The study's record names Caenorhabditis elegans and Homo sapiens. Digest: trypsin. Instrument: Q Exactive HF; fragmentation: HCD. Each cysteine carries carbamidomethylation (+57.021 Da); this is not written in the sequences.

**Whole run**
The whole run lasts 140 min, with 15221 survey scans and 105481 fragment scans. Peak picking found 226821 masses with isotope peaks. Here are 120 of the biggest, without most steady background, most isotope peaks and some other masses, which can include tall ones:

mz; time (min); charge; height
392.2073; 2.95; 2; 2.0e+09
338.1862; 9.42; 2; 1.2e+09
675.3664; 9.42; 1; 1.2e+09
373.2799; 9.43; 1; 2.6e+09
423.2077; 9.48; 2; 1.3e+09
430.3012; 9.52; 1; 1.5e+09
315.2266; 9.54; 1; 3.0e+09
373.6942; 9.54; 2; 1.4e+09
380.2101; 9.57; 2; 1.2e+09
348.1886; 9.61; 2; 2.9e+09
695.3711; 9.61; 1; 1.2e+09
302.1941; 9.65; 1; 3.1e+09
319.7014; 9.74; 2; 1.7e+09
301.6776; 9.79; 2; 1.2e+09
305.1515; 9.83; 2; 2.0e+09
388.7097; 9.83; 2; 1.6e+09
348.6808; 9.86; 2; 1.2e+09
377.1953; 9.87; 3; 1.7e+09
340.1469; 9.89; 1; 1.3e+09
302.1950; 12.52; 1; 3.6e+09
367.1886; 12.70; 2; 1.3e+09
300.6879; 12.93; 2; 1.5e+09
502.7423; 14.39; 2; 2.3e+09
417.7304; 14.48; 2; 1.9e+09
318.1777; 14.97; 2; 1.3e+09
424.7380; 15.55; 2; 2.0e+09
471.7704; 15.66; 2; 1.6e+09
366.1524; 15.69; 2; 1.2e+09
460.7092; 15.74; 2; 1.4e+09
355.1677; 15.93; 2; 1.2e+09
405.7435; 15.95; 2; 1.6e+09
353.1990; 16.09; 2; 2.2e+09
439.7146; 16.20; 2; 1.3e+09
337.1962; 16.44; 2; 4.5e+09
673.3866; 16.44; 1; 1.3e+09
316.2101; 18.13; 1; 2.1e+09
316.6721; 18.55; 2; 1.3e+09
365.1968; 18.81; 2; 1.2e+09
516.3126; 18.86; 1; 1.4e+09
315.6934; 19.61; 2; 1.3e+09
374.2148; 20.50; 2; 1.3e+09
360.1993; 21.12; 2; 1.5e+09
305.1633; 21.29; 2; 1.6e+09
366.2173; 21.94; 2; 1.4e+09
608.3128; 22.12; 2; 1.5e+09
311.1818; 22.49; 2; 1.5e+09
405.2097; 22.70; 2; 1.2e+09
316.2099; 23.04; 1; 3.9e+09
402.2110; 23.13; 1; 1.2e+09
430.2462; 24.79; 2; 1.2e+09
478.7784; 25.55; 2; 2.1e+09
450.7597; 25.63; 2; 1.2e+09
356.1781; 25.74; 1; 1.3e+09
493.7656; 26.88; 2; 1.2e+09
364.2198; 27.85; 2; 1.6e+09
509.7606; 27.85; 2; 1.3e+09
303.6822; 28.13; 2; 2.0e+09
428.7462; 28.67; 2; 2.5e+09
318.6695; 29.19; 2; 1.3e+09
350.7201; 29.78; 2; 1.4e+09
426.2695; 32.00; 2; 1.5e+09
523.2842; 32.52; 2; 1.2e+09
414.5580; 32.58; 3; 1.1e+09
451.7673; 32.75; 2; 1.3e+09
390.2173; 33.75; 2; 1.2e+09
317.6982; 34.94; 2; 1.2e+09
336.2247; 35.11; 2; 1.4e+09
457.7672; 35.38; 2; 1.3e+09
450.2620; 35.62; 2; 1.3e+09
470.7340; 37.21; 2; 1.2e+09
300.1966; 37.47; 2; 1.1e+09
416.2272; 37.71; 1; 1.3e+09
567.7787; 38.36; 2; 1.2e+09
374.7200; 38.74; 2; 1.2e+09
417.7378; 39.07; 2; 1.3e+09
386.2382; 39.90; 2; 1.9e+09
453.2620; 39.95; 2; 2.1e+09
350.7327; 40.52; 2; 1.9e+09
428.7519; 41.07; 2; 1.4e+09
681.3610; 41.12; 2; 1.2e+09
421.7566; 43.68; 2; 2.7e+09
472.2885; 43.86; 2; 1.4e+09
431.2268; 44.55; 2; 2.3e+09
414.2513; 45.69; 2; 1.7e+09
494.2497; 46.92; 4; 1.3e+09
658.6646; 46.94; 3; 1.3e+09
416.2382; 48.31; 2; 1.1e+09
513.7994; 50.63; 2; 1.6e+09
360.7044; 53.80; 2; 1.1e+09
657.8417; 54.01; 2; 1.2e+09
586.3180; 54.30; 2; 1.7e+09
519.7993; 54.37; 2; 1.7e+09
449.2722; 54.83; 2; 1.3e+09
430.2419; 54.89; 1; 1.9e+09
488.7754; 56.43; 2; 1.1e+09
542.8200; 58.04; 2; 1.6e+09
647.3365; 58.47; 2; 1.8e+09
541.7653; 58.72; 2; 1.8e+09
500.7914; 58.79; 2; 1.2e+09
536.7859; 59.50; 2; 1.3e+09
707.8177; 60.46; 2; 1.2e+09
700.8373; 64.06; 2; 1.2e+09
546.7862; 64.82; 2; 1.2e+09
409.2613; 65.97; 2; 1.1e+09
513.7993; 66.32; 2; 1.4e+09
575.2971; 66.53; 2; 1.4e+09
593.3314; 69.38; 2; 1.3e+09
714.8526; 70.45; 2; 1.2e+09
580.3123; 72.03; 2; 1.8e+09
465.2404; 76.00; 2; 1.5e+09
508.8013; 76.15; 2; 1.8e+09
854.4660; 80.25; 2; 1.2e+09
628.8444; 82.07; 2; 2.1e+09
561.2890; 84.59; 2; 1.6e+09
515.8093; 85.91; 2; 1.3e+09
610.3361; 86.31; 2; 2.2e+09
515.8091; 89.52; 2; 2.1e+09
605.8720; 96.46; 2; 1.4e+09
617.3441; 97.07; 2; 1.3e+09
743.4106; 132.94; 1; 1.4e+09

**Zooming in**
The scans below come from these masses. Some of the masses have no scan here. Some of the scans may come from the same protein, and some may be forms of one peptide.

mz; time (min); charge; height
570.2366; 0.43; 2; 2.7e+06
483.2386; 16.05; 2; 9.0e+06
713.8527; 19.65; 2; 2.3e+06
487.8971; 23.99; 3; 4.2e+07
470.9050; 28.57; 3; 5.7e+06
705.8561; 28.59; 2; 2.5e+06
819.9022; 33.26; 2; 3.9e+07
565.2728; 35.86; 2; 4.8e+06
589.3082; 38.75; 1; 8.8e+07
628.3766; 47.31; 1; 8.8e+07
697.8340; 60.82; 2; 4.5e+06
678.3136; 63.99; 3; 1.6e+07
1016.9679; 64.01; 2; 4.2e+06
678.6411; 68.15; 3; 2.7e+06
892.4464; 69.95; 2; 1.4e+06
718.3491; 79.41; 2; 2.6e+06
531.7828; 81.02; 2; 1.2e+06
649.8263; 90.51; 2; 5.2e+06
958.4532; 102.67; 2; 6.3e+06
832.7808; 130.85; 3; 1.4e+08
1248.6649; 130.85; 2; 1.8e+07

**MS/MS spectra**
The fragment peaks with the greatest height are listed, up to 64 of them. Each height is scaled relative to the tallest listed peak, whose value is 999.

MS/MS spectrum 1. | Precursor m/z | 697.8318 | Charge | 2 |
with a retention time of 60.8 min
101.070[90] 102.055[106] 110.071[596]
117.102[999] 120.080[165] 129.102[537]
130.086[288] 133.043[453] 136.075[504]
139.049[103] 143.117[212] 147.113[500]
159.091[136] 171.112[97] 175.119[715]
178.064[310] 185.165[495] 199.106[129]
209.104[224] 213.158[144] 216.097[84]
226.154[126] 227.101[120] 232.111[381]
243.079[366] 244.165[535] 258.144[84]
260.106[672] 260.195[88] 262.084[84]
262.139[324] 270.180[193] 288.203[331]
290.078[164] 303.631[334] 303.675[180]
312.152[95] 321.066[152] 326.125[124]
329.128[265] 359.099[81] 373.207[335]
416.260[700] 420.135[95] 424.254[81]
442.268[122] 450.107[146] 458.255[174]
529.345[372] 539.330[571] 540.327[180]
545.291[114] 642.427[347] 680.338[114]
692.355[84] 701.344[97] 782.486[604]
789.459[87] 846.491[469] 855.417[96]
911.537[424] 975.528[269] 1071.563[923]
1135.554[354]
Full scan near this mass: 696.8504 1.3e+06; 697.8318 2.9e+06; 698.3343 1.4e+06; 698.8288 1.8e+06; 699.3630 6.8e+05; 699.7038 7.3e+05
Putative peptide: VCCEGM(+15.99)LIQLR (high, 99%)
Source protein: PAT complex subunit CCDC47 (CCDC47, Q96A33, Homo sapiens)
Annotated peaks:
101.070[90](Imm-Q) 102.055[106](Imm-E) 110.071[596](unassigned)
117.102[999](unassigned) 120.080[165](unassigned) 129.102[537](unassigned)
130.086[288](unassigned) 133.043[453](Imm-C(cam)) 136.075[504](unassigned)
139.049[103](unassigned) 143.117[212](unassigned) 147.113[500](unassigned)
159.091[136](unassigned) 171.112[97](unassigned) 175.119[715](y1)
178.064[310](unassigned) 185.165[495](unassigned) 199.106[129](unassigned)
209.104[224](unassigned) 213.158[144](unassigned) 216.097[84](unassigned)
226.154[126](unassigned) 227.101[120](unassigned) 232.111[381](a2)
243.079[366](unassigned) 244.165[535](unassigned) 258.144[84](unassigned)
260.106[672](b2) 260.195[88](unassigned) 262.084[84](unassigned)
262.139[324](unassigned) 270.180[193](unassigned) 288.203[331](y2)
290.078[164](unassigned) 303.631[334](unassigned) 303.675[180](unassigned)
312.152[95](unassigned) 321.066[152](unassigned) 326.125[124](unassigned)
329.128[265](unassigned) 359.099[81](unassigned) 373.207[335](unassigned)
416.260[700](y3) 420.135[95](b3) 424.254[81](unassigned)
442.268[122](unassigned) 450.107[146](int. CCE) 458.255[174](unassigned)
529.345[372](y4) 539.330[571](unassigned) 540.327[180](unassigned)
545.291[114](unassigned) 642.427[347](y5) 680.338[114](unassigned)
692.355[84](unassigned) 701.344[97](unassigned) 782.486[604](y7-CH4SO)
789.459[87](y6) 846.491[469](y7) 855.417[96](unassigned)
911.537[424](unassigned) 975.528[269](y8) 1071.563[923](y9-CH4SO)
1135.554[354](y9)

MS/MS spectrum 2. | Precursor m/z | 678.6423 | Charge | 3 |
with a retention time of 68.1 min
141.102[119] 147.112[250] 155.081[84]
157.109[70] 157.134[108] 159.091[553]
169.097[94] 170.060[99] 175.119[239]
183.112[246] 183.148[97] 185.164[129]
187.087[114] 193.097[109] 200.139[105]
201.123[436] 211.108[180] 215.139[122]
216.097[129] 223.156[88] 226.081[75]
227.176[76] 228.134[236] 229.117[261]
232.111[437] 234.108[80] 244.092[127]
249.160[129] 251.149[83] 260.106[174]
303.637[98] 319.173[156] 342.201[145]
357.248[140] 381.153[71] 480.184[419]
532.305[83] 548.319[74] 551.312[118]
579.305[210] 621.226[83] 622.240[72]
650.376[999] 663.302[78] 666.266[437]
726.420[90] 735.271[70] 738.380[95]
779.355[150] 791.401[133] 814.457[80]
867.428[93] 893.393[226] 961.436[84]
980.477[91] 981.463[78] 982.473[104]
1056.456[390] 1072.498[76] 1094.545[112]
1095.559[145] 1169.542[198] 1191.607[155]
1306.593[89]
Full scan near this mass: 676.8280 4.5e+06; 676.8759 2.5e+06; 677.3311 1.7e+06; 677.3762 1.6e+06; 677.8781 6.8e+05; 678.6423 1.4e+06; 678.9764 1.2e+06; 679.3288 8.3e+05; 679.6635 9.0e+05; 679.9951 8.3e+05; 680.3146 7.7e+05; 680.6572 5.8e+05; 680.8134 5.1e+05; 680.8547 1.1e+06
Putative peptide: unassigned

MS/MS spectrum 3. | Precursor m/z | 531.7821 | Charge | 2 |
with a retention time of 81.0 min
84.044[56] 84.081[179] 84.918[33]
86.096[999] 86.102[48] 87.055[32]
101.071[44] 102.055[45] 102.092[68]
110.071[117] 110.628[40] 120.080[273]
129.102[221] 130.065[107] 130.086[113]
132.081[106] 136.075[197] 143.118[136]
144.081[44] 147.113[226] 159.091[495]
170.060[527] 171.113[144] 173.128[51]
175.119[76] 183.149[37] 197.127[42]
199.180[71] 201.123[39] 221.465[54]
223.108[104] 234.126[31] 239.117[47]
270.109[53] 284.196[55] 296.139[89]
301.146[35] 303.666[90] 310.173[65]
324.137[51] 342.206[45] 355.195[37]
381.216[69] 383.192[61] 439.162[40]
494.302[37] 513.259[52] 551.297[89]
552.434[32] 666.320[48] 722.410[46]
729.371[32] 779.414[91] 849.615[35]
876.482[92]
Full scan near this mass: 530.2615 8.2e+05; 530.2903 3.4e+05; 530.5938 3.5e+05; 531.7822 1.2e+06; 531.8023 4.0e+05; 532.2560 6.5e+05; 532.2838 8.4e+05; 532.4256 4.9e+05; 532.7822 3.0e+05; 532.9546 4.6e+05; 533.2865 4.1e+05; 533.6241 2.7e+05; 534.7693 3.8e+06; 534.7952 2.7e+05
Putative peptide: WPGDILAYK (high, 99%)
Source protein: ATP-binding cassette sub-family F member 2 (ABCF2, Q9UG63, Homo sapiens)
Annotated peaks:
84.044[56](unassigned) 84.081[179](Imm-K-NH3) 84.918[33](unassigned)
86.096[999](Imm-L/I) 86.102[48](unassigned) 87.055[32](unassigned)
101.071[44](unassigned) 102.055[45](unassigned) 102.092[68](unassigned)
110.071[117](unassigned) 110.628[40](unassigned) 120.080[273](unassigned)
129.102[221](y1-H2O) 130.065[107](unassigned) 130.086[113](y1-NH3)
132.081[106](unassigned) 136.075[197](Imm-Y) 143.118[136](unassigned)
144.081[44](unassigned) 147.113[226](y1) 159.091[495](Imm-W)
170.060[527](unassigned) 171.113[144](unassigned) 173.128[51](unassigned)
175.119[76](unassigned) 183.149[37](unassigned) 197.127[42](unassigned)
199.180[71](unassigned) 201.123[39](unassigned) 221.465[54](unassigned)
223.108[104](unassigned) 234.126[31](unassigned) 239.117[47](unassigned)
270.109[53](int. PGD) 284.196[55](unassigned) 296.139[89](unassigned)
301.146[35](unassigned) 303.666[90](unassigned) 310.173[65](y2)
324.137[51](unassigned) 342.206[45](unassigned) 355.195[37](unassigned)
381.216[69](y3) 383.192[61](int. PGDI) 439.162[40](unassigned)
494.302[37](y4) 513.259[52](unassigned) 551.297[89](unassigned)
552.434[32](unassigned) 666.320[48](unassigned) 722.410[46](y6)
729.371[32](unassigned) 779.414[91](y7) 849.615[35](unassigned)
876.482[92](y8)

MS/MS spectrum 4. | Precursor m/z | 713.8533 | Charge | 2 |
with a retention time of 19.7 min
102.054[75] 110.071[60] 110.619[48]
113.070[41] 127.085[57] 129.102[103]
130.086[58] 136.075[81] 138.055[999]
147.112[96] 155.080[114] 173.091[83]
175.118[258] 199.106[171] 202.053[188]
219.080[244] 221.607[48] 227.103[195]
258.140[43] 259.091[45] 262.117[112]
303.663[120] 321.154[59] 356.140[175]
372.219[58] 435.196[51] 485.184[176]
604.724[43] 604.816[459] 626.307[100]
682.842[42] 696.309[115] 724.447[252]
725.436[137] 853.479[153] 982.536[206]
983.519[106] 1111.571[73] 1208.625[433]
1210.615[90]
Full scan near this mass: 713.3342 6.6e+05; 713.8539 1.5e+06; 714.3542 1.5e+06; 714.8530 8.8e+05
Putative peptide: AM(+15.99)PEEEPVRGPAK (high, 99%)
Source protein: Probable ATP-dependent RNA helicase DDX27 (DDX27, Q96GQ7, Homo sapiens)
Annotated peaks:
102.054[75](Imm-E) 110.071[60](unassigned) 110.619[48](unassigned)
113.070[41](unassigned) 127.085[57](unassigned) 129.102[103](y1-H2O)
130.086[58](y1-NH3) 136.075[81](unassigned) 138.055[999](unassigned)
147.112[96](y1) 155.080[114](b2-CH4SO) 173.091[83](unassigned)
175.118[258](unassigned) 199.106[171](unassigned) 202.053[188](unassigned)
219.080[244](b2) 221.607[48](unassigned) 227.103[195](unassigned)
258.140[43](unassigned) 259.091[45](unassigned) 262.117[112](unassigned)
303.663[120](unassigned) 321.154[59](unassigned) 356.140[175](unassigned)
372.219[58](y4) 435.196[51](unassigned) 485.184[176](int. PEEE)
604.724[43](unassigned) 604.816[459](y11++) 626.307[100](unassigned)
682.842[42](unassigned) 696.309[115](unassigned) 724.447[252](y7)
725.436[137](unassigned) 853.479[153](y8) 982.536[206](y9)
983.519[106](unassigned) 1111.571[73](y10) 1208.625[433](y11)
1210.615[90](unassigned)

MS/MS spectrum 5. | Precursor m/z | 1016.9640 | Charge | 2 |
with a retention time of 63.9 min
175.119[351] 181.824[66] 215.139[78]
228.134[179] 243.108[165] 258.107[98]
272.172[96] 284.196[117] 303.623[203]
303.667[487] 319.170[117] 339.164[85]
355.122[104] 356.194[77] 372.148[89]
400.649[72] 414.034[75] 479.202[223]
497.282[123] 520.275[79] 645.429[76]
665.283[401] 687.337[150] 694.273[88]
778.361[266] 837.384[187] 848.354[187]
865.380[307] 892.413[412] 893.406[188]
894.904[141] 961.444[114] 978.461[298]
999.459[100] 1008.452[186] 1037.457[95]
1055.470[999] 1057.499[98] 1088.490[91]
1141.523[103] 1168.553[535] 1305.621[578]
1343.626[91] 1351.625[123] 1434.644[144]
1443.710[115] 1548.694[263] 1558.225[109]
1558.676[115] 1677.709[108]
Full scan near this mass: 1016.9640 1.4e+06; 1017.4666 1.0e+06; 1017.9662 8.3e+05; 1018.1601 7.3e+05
Putative peptide: LNQENEHIYNLWCSGR (high, 99%)
Source protein: PAT complex subunit CCDC47 (CCDC47, Q96A33, Homo sapiens)
Annotated peaks:
175.119[351](y1) 181.824[66](unassigned) 215.139[78](unassigned)
228.134[179](b2) 243.108[165](int. NQ) 258.107[98](int. QE)
272.172[96](unassigned) 284.196[117](unassigned) 303.623[203](unassigned)
303.667[487](unassigned) 319.170[117](y3) 339.164[85](b3-NH3)
355.122[104](unassigned) 356.194[77](b3) 372.148[89](int. NQE)
400.649[72](unassigned) 414.034[75](unassigned) 479.202[223](y4)
497.282[123](unassigned) 520.275[79](unassigned) 645.429[76](unassigned)
665.283[401](y5) 687.337[150](unassigned) 694.273[88](unassigned)
778.361[266](y6) 837.384[187](a7) 848.354[187](b7-NH3)
865.380[307](b7) 892.413[412](y7) 893.406[188](unassigned)
894.904[141](unassigned) 961.444[114](b8-NH3) 978.461[298](b8)
999.459[100](unassigned) 1008.452[186](precursor-NH3++) 1037.457[95](y8-H2O)
1055.470[999](y8) 1057.499[98](unassigned) 1088.490[91](unassigned)
1141.523[103](b9) 1168.553[535](y9) 1305.621[578](y10)
1343.626[91](unassigned) 1351.625[123](b11-NH3) 1434.644[144](y11)
1443.710[115](unassigned) 1548.694[263](y12) 1558.225[109](unassigned)
1558.676[115](unassigned) 1677.709[108](unassigned)

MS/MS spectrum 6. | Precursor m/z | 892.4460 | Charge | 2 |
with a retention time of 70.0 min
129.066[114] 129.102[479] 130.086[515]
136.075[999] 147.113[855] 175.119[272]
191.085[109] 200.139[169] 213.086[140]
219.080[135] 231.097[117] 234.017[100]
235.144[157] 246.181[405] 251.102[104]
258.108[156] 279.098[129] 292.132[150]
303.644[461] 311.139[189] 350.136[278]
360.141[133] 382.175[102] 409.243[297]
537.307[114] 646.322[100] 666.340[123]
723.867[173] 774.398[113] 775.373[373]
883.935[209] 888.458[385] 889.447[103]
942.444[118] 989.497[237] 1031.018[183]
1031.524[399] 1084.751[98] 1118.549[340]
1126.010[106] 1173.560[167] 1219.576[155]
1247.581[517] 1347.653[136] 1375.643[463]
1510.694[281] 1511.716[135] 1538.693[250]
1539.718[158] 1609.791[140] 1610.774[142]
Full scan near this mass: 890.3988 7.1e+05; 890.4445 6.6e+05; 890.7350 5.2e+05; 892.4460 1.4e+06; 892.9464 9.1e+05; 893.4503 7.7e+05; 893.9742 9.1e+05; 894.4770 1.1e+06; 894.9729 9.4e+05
Putative peptide: KLKYYTGN(+0.98)YDQYVK (very low, 35%)
Source protein: ATP-binding cassette sub-family F member 2 (ABCF2, Q9UG63, Homo sapiens), if the peptide is right
Annotated peaks:
129.066[114](unassigned) 129.102[479](y1-H2O) 130.086[515](y1-NH3)
136.075[999](Imm-Y) 147.113[855](y1) 175.119[272](unassigned)
191.085[109](unassigned) 200.139[169](unassigned) 213.086[140](unassigned)
219.080[135](unassigned) 231.097[117](unassigned) 234.017[100](unassigned)
235.144[157](unassigned) 246.181[405](y2) 251.102[104](unassigned)
258.108[156](unassigned) 279.098[129](unassigned) 292.132[150](unassigned)
303.644[461](unassigned) 311.139[189](unassigned) 350.136[278](unassigned)
360.141[133](unassigned) 382.175[102](unassigned) 409.243[297](y3)
537.307[114](y4) 646.322[100](unassigned) 666.340[123](unassigned)
723.867[173](unassigned) 774.398[113](unassigned) 775.373[373](unassigned)
883.935[209](precursor-NH3++) 888.458[385](unassigned) 889.447[103](unassigned)
942.444[118](unassigned) 989.497[237](unassigned) 1031.018[183](unassigned)
1031.524[399](unassigned) 1084.751[98](unassigned) 1118.549[340](unassigned)
1126.010[106](unassigned) 1173.560[167](unassigned) 1219.576[155](unassigned)
1247.581[517](b10) 1347.653[136](a11) 1375.643[463](b11)
1510.694[281](unassigned) 1511.716[135](unassigned) 1538.693[250](b12)
1539.718[158](unassigned) 1609.791[140](unassigned) 1610.774[142](unassigned)

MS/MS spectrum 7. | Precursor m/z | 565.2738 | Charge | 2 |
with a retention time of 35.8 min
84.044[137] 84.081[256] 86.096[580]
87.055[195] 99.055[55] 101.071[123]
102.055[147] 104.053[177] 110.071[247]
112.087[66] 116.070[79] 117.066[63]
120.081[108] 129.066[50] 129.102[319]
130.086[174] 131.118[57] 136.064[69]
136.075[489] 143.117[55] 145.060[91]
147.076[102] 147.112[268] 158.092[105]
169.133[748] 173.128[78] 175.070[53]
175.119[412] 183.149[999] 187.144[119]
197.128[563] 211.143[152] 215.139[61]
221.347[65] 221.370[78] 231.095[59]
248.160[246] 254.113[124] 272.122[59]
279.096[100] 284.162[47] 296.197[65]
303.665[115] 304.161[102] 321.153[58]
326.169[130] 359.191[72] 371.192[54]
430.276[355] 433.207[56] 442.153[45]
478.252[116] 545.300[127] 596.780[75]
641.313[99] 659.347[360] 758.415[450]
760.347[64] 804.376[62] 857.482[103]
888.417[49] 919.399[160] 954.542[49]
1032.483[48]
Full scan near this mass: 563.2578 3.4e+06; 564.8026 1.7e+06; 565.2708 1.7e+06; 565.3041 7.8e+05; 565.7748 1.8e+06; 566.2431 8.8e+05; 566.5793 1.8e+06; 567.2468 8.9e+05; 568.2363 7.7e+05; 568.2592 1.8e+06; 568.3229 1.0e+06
Putative peptide: PIDYYTETK (high, 99%)
Source protein: Sterol-4-alpha-carboxylate 3-dehydrogenase, decarboxylating (NSDHL, Q15738, Homo sapiens)
Annotated peaks:
84.044[137](Imm-E-H2O) 84.081[256](Imm-K-NH3) 86.096[580](Imm-L/I)
87.055[195](unassigned) 99.055[55](unassigned) 101.071[123](unassigned)
102.055[147](Imm-E) 104.053[177](unassigned) 110.071[247](unassigned)
112.087[66](unassigned) 116.070[79](unassigned) 117.066[63](unassigned)
120.081[108](unassigned) 129.066[50](unassigned) 129.102[319](y1-H2O)
130.086[174](y1-NH3) 131.118[57](unassigned) 136.064[69](unassigned)
136.075[489](Imm-Y) 143.117[55](unassigned) 145.060[91](unassigned)
147.076[102](unassigned) 147.112[268](y1) 158.092[105](unassigned)
169.133[748](unassigned) 173.128[78](unassigned) 175.070[53](unassigned)
175.119[412](unassigned) 183.149[999](a2) 187.144[119](unassigned)
197.128[563](unassigned) 211.143[152](b2) 215.139[61](unassigned)
221.347[65](unassigned) 221.370[78](unassigned) 231.095[59](unassigned)
248.160[246](y2) 254.113[124](unassigned) 272.122[59](unassigned)
279.096[100](unassigned) 284.162[47](unassigned) 296.197[65](unassigned)
303.665[115](unassigned) 304.161[102](unassigned) 321.153[58](unassigned)
326.169[130](b3) 359.191[72](y3-H2O) 371.192[54](unassigned)
430.276[355](unassigned) 433.207[56](unassigned) 442.153[45](unassigned)
478.252[116](y4) 545.300[127](unassigned) 596.780[75](unassigned)
641.313[99](y5) 659.347[360](unassigned) 758.415[450](unassigned)
760.347[64](unassigned) 804.376[62](y6) 857.482[103](unassigned)
888.417[49](unassigned) 919.399[160](y7) 954.542[49](unassigned)
1032.483[48](y8)

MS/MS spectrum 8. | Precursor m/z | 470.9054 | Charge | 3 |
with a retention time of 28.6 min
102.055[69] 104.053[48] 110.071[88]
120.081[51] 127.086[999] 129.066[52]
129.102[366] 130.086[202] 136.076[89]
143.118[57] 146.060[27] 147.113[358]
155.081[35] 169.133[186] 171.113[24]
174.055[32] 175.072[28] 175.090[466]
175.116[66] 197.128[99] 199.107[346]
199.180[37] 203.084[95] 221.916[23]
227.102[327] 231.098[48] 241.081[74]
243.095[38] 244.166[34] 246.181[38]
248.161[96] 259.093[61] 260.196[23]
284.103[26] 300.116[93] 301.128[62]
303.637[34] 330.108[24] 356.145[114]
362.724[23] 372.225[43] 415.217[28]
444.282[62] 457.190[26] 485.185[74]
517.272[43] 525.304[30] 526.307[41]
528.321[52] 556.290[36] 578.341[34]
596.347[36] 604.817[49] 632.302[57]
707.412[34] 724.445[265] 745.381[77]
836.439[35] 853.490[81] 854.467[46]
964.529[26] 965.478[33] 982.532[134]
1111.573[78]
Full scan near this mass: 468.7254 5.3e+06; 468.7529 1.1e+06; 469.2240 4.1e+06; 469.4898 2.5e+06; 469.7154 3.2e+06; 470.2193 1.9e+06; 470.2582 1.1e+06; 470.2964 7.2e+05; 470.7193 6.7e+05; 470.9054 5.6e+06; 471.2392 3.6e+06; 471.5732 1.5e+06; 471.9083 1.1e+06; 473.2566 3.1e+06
Relative to scan 4, the neutral mass is about 16.00 Da lighter. The peaks in common include that scan's y1, y4, y7, y8, y9, y10 and y11++. Shifted by that mass: scan 4's b2 to 203.084.
Putative peptide: AMPEEEPVRGPAK (high, 99%)
Source protein: Probable ATP-dependent RNA helicase DDX27 (DDX27, Q96GQ7, Homo sapiens)
Annotated peaks:
102.055[69](Imm-E) 104.053[48](Imm-M) 110.071[88](unassigned)
120.081[51](unassigned) 127.086[999](unassigned) 129.066[52](unassigned)
129.102[366](y1-H2O) 130.086[202](y1-NH3) 136.076[89](unassigned)
143.118[57](unassigned) 146.060[27](unassigned) 147.113[358](y1)
155.081[35](unassigned) 169.133[186](unassigned) 171.113[24](unassigned)
174.055[32](unassigned) 175.072[28](unassigned) 175.090[466](a2)
175.116[66](unassigned) 197.128[99](unassigned) 199.107[346](unassigned)
199.180[37](unassigned) 203.084[95](b2) 221.916[23](unassigned)
227.102[327](unassigned) 231.098[48](unassigned) 241.081[74](unassigned)
243.095[38](unassigned) 244.166[34](unassigned) 246.181[38](unassigned)
248.161[96](unassigned) 259.093[61](unassigned) 260.196[23](unassigned)
284.103[26](unassigned) 300.116[93](unassigned) 301.128[62](unassigned)
303.637[34](unassigned) 330.108[24](unassigned) 356.145[114](int. PEE)
362.724[23](y7++) 372.225[43](y4) 415.217[28](unassigned)
444.282[62](unassigned) 457.190[26](unassigned) 485.185[74](int. PEEE)
517.272[43](unassigned) 525.304[30](unassigned) 526.307[41](unassigned)
528.321[52](y5) 556.290[36](y10++) 578.341[34](int. PVRGPA)
596.347[36](unassigned) 604.817[49](y11++) 632.302[57](unassigned)
707.412[34](y7-NH3) 724.445[265](y7) 745.381[77](unassigned)
836.439[35](unassigned) 853.490[81](y8) 854.467[46](unassigned)
964.529[26](y9-H2O) 965.478[33](unassigned) 982.532[134](y9)
1111.573[78](y10)

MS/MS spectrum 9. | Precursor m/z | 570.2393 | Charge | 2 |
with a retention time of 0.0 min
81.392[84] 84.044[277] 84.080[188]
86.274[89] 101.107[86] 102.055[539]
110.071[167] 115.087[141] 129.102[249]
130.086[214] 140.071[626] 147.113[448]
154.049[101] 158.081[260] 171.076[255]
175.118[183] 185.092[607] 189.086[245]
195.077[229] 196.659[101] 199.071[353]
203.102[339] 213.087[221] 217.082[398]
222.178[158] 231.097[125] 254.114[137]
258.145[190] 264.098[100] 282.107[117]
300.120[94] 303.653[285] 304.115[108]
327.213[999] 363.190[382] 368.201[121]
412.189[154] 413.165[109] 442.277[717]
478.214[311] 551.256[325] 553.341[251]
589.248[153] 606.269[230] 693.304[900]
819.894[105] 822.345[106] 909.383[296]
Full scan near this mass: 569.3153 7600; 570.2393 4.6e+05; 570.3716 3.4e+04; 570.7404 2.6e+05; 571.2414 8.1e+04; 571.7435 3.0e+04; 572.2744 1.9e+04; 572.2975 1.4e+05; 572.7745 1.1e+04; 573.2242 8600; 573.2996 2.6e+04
Putative peptide: ETSESQDSEK (high, 99%)
Source protein: Small ribosomal subunit protein mS31 (MRPS31, Q92665, Homo sapiens)
Annotated peaks:
81.392[84](unassigned) 84.044[277](Imm-E-H2O) 84.080[188](Imm-K-NH3)
86.274[89](unassigned) 101.107[86](Imm-K) 102.055[539](a1)
110.071[167](unassigned) 115.087[141](unassigned) 129.102[249](y1-H2O)
130.086[214](y1-NH3) 140.071[626](unassigned) 147.113[448](y1)
154.049[101](unassigned) 158.081[260](unassigned) 171.076[255](unassigned)
175.118[183](unassigned) 185.092[607](unassigned) 189.086[245](unassigned)
195.077[229](unassigned) 196.659[101](unassigned) 199.071[353](unassigned)
203.102[339](a2) 213.087[221](b2-H2O) 217.082[398](unassigned)
222.178[158](unassigned) 231.097[125](b2) 254.114[137](unassigned)
258.145[190](y2-H2O) 264.098[100](unassigned) 282.107[117](unassigned)
300.120[94](b3-H2O) 303.653[285](unassigned) 304.115[108](int. SES)
327.213[999](unassigned) 363.190[382](y3) 368.201[121](unassigned)
412.189[154](unassigned) 413.165[109](unassigned) 442.277[717](unassigned)
478.214[311](y4) 551.256[325](unassigned) 553.341[251](unassigned)
589.248[153](y5-NH3) 606.269[230](y5) 693.304[900](y6)
819.894[105](unassigned) 822.345[106](y7) 909.383[296](y8)

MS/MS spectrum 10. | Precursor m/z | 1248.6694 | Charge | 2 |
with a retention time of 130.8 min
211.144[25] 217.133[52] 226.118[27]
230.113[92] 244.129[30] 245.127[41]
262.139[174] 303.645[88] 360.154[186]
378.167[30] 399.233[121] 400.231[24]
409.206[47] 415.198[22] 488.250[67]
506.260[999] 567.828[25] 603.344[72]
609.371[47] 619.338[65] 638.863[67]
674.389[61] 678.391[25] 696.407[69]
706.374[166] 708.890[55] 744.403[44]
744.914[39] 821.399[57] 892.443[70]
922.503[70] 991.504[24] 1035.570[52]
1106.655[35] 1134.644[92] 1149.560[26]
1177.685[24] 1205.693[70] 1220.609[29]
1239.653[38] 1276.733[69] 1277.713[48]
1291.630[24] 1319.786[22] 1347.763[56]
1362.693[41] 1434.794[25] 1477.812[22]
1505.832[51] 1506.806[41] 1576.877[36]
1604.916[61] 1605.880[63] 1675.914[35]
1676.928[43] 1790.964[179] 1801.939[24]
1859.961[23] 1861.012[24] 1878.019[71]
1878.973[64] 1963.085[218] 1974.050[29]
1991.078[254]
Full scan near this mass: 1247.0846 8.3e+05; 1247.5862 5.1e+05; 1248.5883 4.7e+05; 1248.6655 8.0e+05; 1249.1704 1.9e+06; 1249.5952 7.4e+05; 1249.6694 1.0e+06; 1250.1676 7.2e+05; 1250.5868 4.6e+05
Putative peptide: RIEPLSPELVAAASAVADSLPFDK (high, 99%)
Source protein: Small ribosomal subunit protein mS31 (MRPS31, Q92665, Homo sapiens)
Annotated peaks:
211.144[25](int. PL) 217.133[52](int. PF-CO) 226.118[27](unassigned)
230.113[92](int. AAS) 244.129[30](y2-H2O) 245.127[41](int. PF)
262.139[174](y2) 303.645[88](unassigned) 360.154[186](int. PFD)
378.167[30](unassigned) 399.233[121](b3) 400.231[24](unassigned)
409.206[47](y3) 415.198[22](unassigned) 488.250[67](y4-H2O)
506.260[999](y4) 567.828[25](unassigned) 603.344[72](unassigned)
609.371[47](b5) 619.338[65](y5) 638.863[67](b12++)
674.389[61](b13++) 678.391[25](b6-H2O) 696.407[69](b6)
706.374[166](y6) 708.890[55](b14-H2O++) 744.403[44](b15-H2O++)
744.914[39](b15-NH3++) 821.399[57](y7) 892.443[70](y8)
922.503[70](b8) 991.504[24](y9) 1035.570[52](b9)
1106.655[35](a10) 1134.644[92](b10) 1149.560[26](y11)
1177.685[24](a11) 1205.693[70](b11) 1220.609[29](y12)
1239.653[38](precursor-H2O++) 1276.733[69](b12) 1277.713[48](unassigned)
1291.630[24](y13) 1319.786[22](unassigned) 1347.763[56](b13)
1362.693[41](y14) 1434.794[25](b14) 1477.812[22](unassigned)
1505.832[51](b15) 1506.806[41](unassigned) 1576.877[36](unassigned)
1604.916[61](b16) 1605.880[63](unassigned) 1675.914[35](b17)
1676.928[43](b17 13C) 1790.964[179](b18) 1801.939[24](unassigned)
1859.961[23](b19-H2O) 1861.012[24](unassigned) 1878.019[71](b19)
1878.973[64](unassigned) 1963.085[218](a20) 1974.050[29](b20-NH3)
1991.078[254](b20)

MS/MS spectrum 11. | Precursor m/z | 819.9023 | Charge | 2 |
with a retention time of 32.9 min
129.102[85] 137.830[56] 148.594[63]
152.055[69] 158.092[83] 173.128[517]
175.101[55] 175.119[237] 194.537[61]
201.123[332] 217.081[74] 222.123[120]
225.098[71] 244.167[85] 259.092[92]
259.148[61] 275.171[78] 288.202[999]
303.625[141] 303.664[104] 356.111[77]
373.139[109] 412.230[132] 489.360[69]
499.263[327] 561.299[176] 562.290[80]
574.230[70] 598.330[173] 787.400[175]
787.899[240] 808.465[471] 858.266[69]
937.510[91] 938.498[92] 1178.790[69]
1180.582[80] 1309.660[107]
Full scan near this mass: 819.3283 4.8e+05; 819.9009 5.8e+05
Putative peptide: SLEEDQEPIVSHQK (high, 99%)
Source protein: Elongin-A (ELOA, Q14241, Homo sapiens)
Annotated peaks:
129.102[85](y1-H2O) 137.830[56](unassigned) 148.594[63](unassigned)
152.055[69](unassigned) 158.092[83](unassigned) 173.128[517](a2)
175.101[55](unassigned) 175.119[237](unassigned) 194.537[61](unassigned)
201.123[332](b2) 217.081[74](unassigned) 222.123[120](unassigned)
225.098[71](unassigned) 244.167[85](unassigned) 259.092[92](unassigned)
259.148[61](unassigned) 275.171[78](y2) 288.202[999](unassigned)
303.625[141](unassigned) 303.664[104](unassigned) 356.111[77](unassigned)
373.139[109](unassigned) 412.230[132](y3) 489.360[69](unassigned)
499.263[327](y4) 561.299[176](unassigned) 562.290[80](unassigned)
574.230[70](b5) 598.330[173](y5) 787.400[175](unassigned)
787.899[240](unassigned) 808.465[471](y7) 858.266[69](unassigned)
937.510[91](y8) 938.498[92](unassigned) 1178.790[69](unassigned)
1180.582[80](y10) 1309.660[107](unassigned)

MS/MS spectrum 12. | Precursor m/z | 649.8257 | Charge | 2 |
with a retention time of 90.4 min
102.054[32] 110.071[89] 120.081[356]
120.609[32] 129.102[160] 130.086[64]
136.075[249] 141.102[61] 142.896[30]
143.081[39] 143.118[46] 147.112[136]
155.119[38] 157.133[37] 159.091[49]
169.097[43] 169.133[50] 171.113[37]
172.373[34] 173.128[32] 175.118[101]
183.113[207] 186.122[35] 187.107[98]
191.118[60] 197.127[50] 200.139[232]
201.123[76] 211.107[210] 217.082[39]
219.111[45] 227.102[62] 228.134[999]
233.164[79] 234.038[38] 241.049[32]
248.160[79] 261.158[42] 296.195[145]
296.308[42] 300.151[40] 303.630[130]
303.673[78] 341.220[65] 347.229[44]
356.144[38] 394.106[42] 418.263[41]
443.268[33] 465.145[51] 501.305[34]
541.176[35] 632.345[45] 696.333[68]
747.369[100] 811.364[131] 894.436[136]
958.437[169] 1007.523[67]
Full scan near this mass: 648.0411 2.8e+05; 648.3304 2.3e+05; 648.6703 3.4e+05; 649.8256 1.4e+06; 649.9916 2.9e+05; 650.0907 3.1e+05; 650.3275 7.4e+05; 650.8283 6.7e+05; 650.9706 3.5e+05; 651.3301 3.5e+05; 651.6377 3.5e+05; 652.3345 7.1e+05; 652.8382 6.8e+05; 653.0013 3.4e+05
Putative peptide: LNIFDM(+15.99)MAVTK (low, 50%) / LNIFDMM(+15.99)AVTK (low, 50%)
The site of the modification is ambiguous.
Source protein: Small ribosomal subunit protein mS31 (MRPS31, Q92665, Homo sapiens)
Annotated peaks (best match):
102.054[32](unassigned) 110.071[89](unassigned) 120.081[356](Imm-F)
120.609[32](unassigned) 129.102[160](y1-H2O) 130.086[64](y1-NH3)
136.075[249](unassigned) 141.102[61](unassigned) 142.896[30](unassigned)
143.081[39](unassigned) 143.118[46](int. AV-CO) 147.112[136](y1)
155.119[38](unassigned) 157.133[37](unassigned) 159.091[49](unassigned)
169.097[43](unassigned) 169.133[50](unassigned) 171.113[37](int. AV)
172.373[34](unassigned) 173.128[32](int. VT-CO) 175.118[101](unassigned)
183.113[207](int. VT-H2O) 186.122[35](unassigned) 187.107[98](unassigned)
191.118[60](unassigned) 197.127[50](unassigned) 200.139[232](a2)
201.123[76](int. VT) 211.107[210](b2-NH3) 217.082[39](unassigned)
219.111[45](unassigned) 227.102[62](unassigned) 228.134[999](b2)
233.164[79](int. IF-CO) 234.038[38](unassigned) 241.049[32](unassigned)
248.160[79](y2) 261.158[42](int. IF) 296.195[145](unassigned)
296.308[42](unassigned) 300.151[40](unassigned) 303.630[130](unassigned)
303.673[78](unassigned) 341.220[65](b3) 347.229[44](y3)
356.144[38](unassigned) 394.106[42](int. DM(+15.99)M) 418.263[41](y4)
443.268[33](unassigned) 465.145[51](int. DM(+15.99)MA) 501.305[34](unassigned)
541.176[35](int. FDM(+15.99)M) 632.345[45](y6-CH4SO) 696.333[68](y6)
747.369[100](y7-CH4SO) 811.364[131](y7) 894.436[136](y8-CH4SO)
958.437[169](y8) 1007.523[67](y9-CH4SO)

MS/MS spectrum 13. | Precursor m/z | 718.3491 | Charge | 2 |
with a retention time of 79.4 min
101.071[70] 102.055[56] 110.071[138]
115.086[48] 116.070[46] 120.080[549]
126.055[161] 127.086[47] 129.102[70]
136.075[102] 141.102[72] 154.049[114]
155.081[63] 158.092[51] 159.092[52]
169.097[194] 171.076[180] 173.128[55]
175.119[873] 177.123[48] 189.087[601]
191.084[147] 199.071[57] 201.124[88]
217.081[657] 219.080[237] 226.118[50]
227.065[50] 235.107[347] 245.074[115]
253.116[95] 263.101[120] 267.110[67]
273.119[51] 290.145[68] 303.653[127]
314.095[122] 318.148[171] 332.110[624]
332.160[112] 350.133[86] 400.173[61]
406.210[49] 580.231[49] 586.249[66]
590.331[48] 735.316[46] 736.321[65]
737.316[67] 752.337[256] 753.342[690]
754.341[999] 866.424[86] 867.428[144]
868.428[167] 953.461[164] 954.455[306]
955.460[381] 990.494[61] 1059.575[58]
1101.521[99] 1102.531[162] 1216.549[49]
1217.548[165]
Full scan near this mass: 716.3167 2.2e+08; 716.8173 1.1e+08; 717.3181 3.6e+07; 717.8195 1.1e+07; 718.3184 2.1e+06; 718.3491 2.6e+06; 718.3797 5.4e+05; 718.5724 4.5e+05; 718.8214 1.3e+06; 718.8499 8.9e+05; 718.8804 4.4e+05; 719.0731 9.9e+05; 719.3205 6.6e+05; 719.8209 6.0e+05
Putative peptide: M(+15.99)AVQDAVDALMQK (fairly high, 90%)
Source protein: Ran GTPase-activating protein 1 (RANGAP1, P46060, Homo sapiens)
Annotated peaks:
101.071[70](Imm-Q) 102.055[56](unassigned) 110.071[138](unassigned)
115.086[48](unassigned) 116.070[46](unassigned) 120.080[549](unassigned)
126.055[161](unassigned) 127.086[47](unassigned) 129.102[70](y1-H2O)
136.075[102](unassigned) 141.102[72](unassigned) 154.049[114](unassigned)
155.081[63](b2-CH4SO) 158.092[51](unassigned) 159.092[52](unassigned)
169.097[194](unassigned) 171.076[180](unassigned) 173.128[55](unassigned)
175.119[873](unassigned) 177.123[48](unassigned) 189.087[601](unassigned)
191.084[147](a2) 199.071[57](unassigned) 201.124[88](unassigned)
217.081[657](unassigned) 219.080[237](b2) 226.118[50](unassigned)
227.065[50](unassigned) 235.107[347](unassigned) 245.074[115](unassigned)
253.116[95](unassigned) 263.101[120](unassigned) 267.110[67](unassigned)
273.119[51](unassigned) 290.145[68](unassigned) 303.653[127](unassigned)
314.095[122](unassigned) 318.148[171](b3) 332.110[624](unassigned)
332.160[112](unassigned) 350.133[86](unassigned) 400.173[61](unassigned)
406.210[49](y3) 580.231[49](unassigned) 586.249[66](unassigned)
590.331[48](y5) 735.316[46](unassigned) 736.321[65](unassigned)
737.316[67](unassigned) 752.337[256](unassigned) 753.342[690](unassigned)
754.341[999](unassigned) 866.424[86](unassigned) 867.428[144](unassigned)
868.428[167](unassigned) 953.461[164](unassigned) 954.455[306](unassigned)
955.460[381](unassigned) 990.494[61](y9) 1059.575[58](unassigned)
1101.521[99](y10-NH3) 1102.531[162](unassigned) 1216.549[49](unassigned)
1217.548[165](unassigned)

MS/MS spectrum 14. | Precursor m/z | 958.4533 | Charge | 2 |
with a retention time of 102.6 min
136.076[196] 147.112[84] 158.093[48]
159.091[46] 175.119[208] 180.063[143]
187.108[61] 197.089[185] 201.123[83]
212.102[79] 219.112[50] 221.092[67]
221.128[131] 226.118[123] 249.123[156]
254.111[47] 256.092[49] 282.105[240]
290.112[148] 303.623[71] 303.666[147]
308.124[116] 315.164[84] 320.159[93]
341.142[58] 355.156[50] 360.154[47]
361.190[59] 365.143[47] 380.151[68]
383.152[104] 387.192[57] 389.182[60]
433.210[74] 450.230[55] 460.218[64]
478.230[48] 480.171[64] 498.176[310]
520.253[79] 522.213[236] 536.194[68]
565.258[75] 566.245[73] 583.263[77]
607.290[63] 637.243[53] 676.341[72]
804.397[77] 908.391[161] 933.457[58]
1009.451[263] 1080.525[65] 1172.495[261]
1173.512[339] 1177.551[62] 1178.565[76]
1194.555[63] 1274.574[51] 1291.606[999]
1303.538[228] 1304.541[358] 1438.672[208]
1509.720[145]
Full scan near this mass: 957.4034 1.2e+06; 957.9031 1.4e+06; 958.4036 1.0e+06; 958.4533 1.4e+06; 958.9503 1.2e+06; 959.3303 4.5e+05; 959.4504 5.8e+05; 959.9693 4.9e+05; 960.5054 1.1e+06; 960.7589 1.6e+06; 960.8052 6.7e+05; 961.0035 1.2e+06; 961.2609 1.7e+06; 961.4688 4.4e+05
Putative peptide: YGSVAFPNFEQ(+0.98)GVACLR (very low, 35%)
Source protein: Alkyldihydroxyacetonephosphate synthase, peroxisomal (AGPS, O00116, Homo sapiens), if the peptide is right
Annotated peaks:
136.076[196](Imm-Y) 147.112[84](unassigned) 158.093[48](y1-NH3)
159.091[46](unassigned) 175.119[208](y1) 180.063[143](unassigned)
187.108[61](unassigned) 197.089[185](unassigned) 201.123[83](unassigned)
212.102[79](unassigned) 219.112[50](unassigned) 221.092[67](b2)
221.128[131](unassigned) 226.118[123](unassigned) 249.123[156](unassigned)
254.111[47](unassigned) 256.092[49](unassigned) 282.105[240](unassigned)
290.112[148](b3-H2O) 303.623[71](unassigned) 303.666[147](unassigned)
308.124[116](b3) 315.164[84](int. GSVA) 320.159[93](unassigned)
341.142[58](unassigned) 355.156[50](unassigned) 360.154[47](unassigned)
361.190[59](unassigned) 365.143[47](unassigned) 380.151[68](unassigned)
383.152[104](unassigned) 387.192[57](unassigned) 389.182[60](b4-H2O)
433.210[74](unassigned) 450.230[55](unassigned) 460.218[64](b5-H2O)
478.230[48](b5) 480.171[64](unassigned) 498.176[310](unassigned)
520.253[79](unassigned) 522.213[236](unassigned) 536.194[68](unassigned)
565.258[75](unassigned) 566.245[73](unassigned) 583.263[77](unassigned)
607.290[63](b6-H2O) 637.243[53](unassigned) 676.341[72](unassigned)
804.397[77](y7) 908.391[161](unassigned) 933.457[58](y8)
1009.451[263](unassigned) 1080.525[65](y9) 1172.495[261](unassigned)
1173.512[339](unassigned) 1177.551[62](unassigned) 1178.565[76](unassigned)
1194.555[63](y10) 1274.574[51](y11-NH3) 1291.606[999](y11)
1303.538[228](unassigned) 1304.541[358](unassigned) 1438.672[208](y12)
1509.720[145](y13)

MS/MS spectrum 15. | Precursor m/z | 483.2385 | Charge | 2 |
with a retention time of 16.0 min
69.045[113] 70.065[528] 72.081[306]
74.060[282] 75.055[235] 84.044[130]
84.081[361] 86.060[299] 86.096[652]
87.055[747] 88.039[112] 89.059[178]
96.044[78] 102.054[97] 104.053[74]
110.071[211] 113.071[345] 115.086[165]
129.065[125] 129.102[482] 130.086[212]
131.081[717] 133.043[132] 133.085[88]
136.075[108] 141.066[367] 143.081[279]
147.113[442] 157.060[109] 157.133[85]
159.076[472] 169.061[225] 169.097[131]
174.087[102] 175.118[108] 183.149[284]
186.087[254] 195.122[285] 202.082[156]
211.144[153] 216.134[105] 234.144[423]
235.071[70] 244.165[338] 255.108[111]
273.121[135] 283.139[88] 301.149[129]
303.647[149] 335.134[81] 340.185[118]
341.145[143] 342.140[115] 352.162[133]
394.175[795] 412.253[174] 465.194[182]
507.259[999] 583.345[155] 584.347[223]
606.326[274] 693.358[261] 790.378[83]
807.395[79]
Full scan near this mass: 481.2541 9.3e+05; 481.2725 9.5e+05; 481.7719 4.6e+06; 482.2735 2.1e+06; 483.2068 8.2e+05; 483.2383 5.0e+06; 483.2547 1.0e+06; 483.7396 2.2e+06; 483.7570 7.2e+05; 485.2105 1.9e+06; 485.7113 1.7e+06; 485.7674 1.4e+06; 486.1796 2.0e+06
Putative peptide: GTNSVICSK (high, 99%)
Source protein: Small ribosomal subunit protein mS31 (MRPS31, Q92665, Homo sapiens)
Annotated peaks:
69.045[113](unassigned) 70.065[528](unassigned) 72.081[306](Imm-V)
74.060[282](Imm-T) 75.055[235](unassigned) 84.044[130](unassigned)
84.081[361](Imm-K-NH3) 86.060[299](unassigned) 86.096[652](Imm-L/I)
87.055[747](Imm-N) 88.039[112](unassigned) 89.059[178](unassigned)
96.044[78](unassigned) 102.054[97](unassigned) 104.053[74](unassigned)
110.071[211](unassigned) 113.071[345](unassigned) 115.086[165](unassigned)
129.065[125](unassigned) 129.102[482](y1-H2O) 130.086[212](y1-NH3)
131.081[717](a2) 133.043[132](Imm-C(cam)) 133.085[88](unassigned)
136.075[108](unassigned) 141.066[367](b2-H2O) 143.081[279](unassigned)
147.113[442](y1) 157.060[109](unassigned) 157.133[85](unassigned)
159.076[472](b2) 169.061[225](unassigned) 169.097[131](unassigned)
174.087[102](int. NS-CO) 175.118[108](unassigned) 183.149[284](unassigned)
186.087[254](unassigned) 195.122[285](unassigned) 202.082[156](int. NS)
211.144[153](unassigned) 216.134[105](y2-H2O) 234.144[423](y2)
235.071[70](unassigned) 244.165[338](unassigned) 255.108[111](b3-H2O)
273.121[135](b3) 283.139[88](int. NSV-H2O) 301.149[129](int. NSV)
303.647[149](unassigned) 335.134[81](unassigned) 340.185[118](unassigned)
341.145[143](unassigned) 342.140[115](b4-H2O) 352.162[133](unassigned)
394.175[795](y3) 412.253[174](unassigned) 465.194[182](unassigned)
507.259[999](y4) 583.345[155](unassigned) 584.347[223](unassigned)
606.326[274](y5) 693.358[261](y6) 790.378[83](y7-NH3)
807.395[79](y7)

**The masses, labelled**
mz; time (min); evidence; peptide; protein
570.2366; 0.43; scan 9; ETSESQDSEK; MRPS31
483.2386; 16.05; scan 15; GTNSVICSK; MRPS31
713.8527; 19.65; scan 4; AM(+15.99)PEEEPVRGPAK; DDX27
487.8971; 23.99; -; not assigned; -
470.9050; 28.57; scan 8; AMPEEEPVRGPAK; DDX27
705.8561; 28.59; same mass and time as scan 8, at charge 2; AMPEEEPVRGPAK; DDX27
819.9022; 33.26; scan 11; SLEEDQEPIVSHQK; ELOA
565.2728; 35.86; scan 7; PIDYYTETK; NSDHL
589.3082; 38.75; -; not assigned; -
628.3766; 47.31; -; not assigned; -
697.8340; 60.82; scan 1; VCCEGM(+15.99)LIQLR; CCDC47
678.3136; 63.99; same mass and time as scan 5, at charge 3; LNQENEHIYNLWCSGR; CCDC47
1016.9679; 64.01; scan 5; LNQENEHIYNLWCSGR; CCDC47
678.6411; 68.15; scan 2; not assigned; -
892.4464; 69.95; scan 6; KLKYYTGN(+0.98)YDQYVK (only a guess); ABCF2, if the peptide is right
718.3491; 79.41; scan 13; M(+15.99)AVQDAVDALMQK; RANGAP1
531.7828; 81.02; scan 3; WPGDILAYK; ABCF2
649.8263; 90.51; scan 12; LNIFDM(+15.99)MAVTK (site uncertain); MRPS31
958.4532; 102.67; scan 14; YGSVAFPNFEQ(+0.98)GVACLR (only a guess); AGPS, if the peptide is right
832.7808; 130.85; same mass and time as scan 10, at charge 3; RIEPLSPELVAAASAVADSLPFDK; MRPS31
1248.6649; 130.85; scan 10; RIEPLSPELVAAASAVADSLPFDK; MRPS31

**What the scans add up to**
- Scans 1 and 5: 2 peptides of PAT complex subunit CCDC47 (CCDC47, Q96A33, Homo sapiens). These scans cover residues 197-223 of its 483 residues.
- Scans 9, 10, 12 and 15: 4 peptides of Small ribosomal subunit protein mS31 (MRPS31, Q92665, Homo sapiens). These scans cover residues 61-69, 83-92, 147-170 and 256-266 of its 395 residues.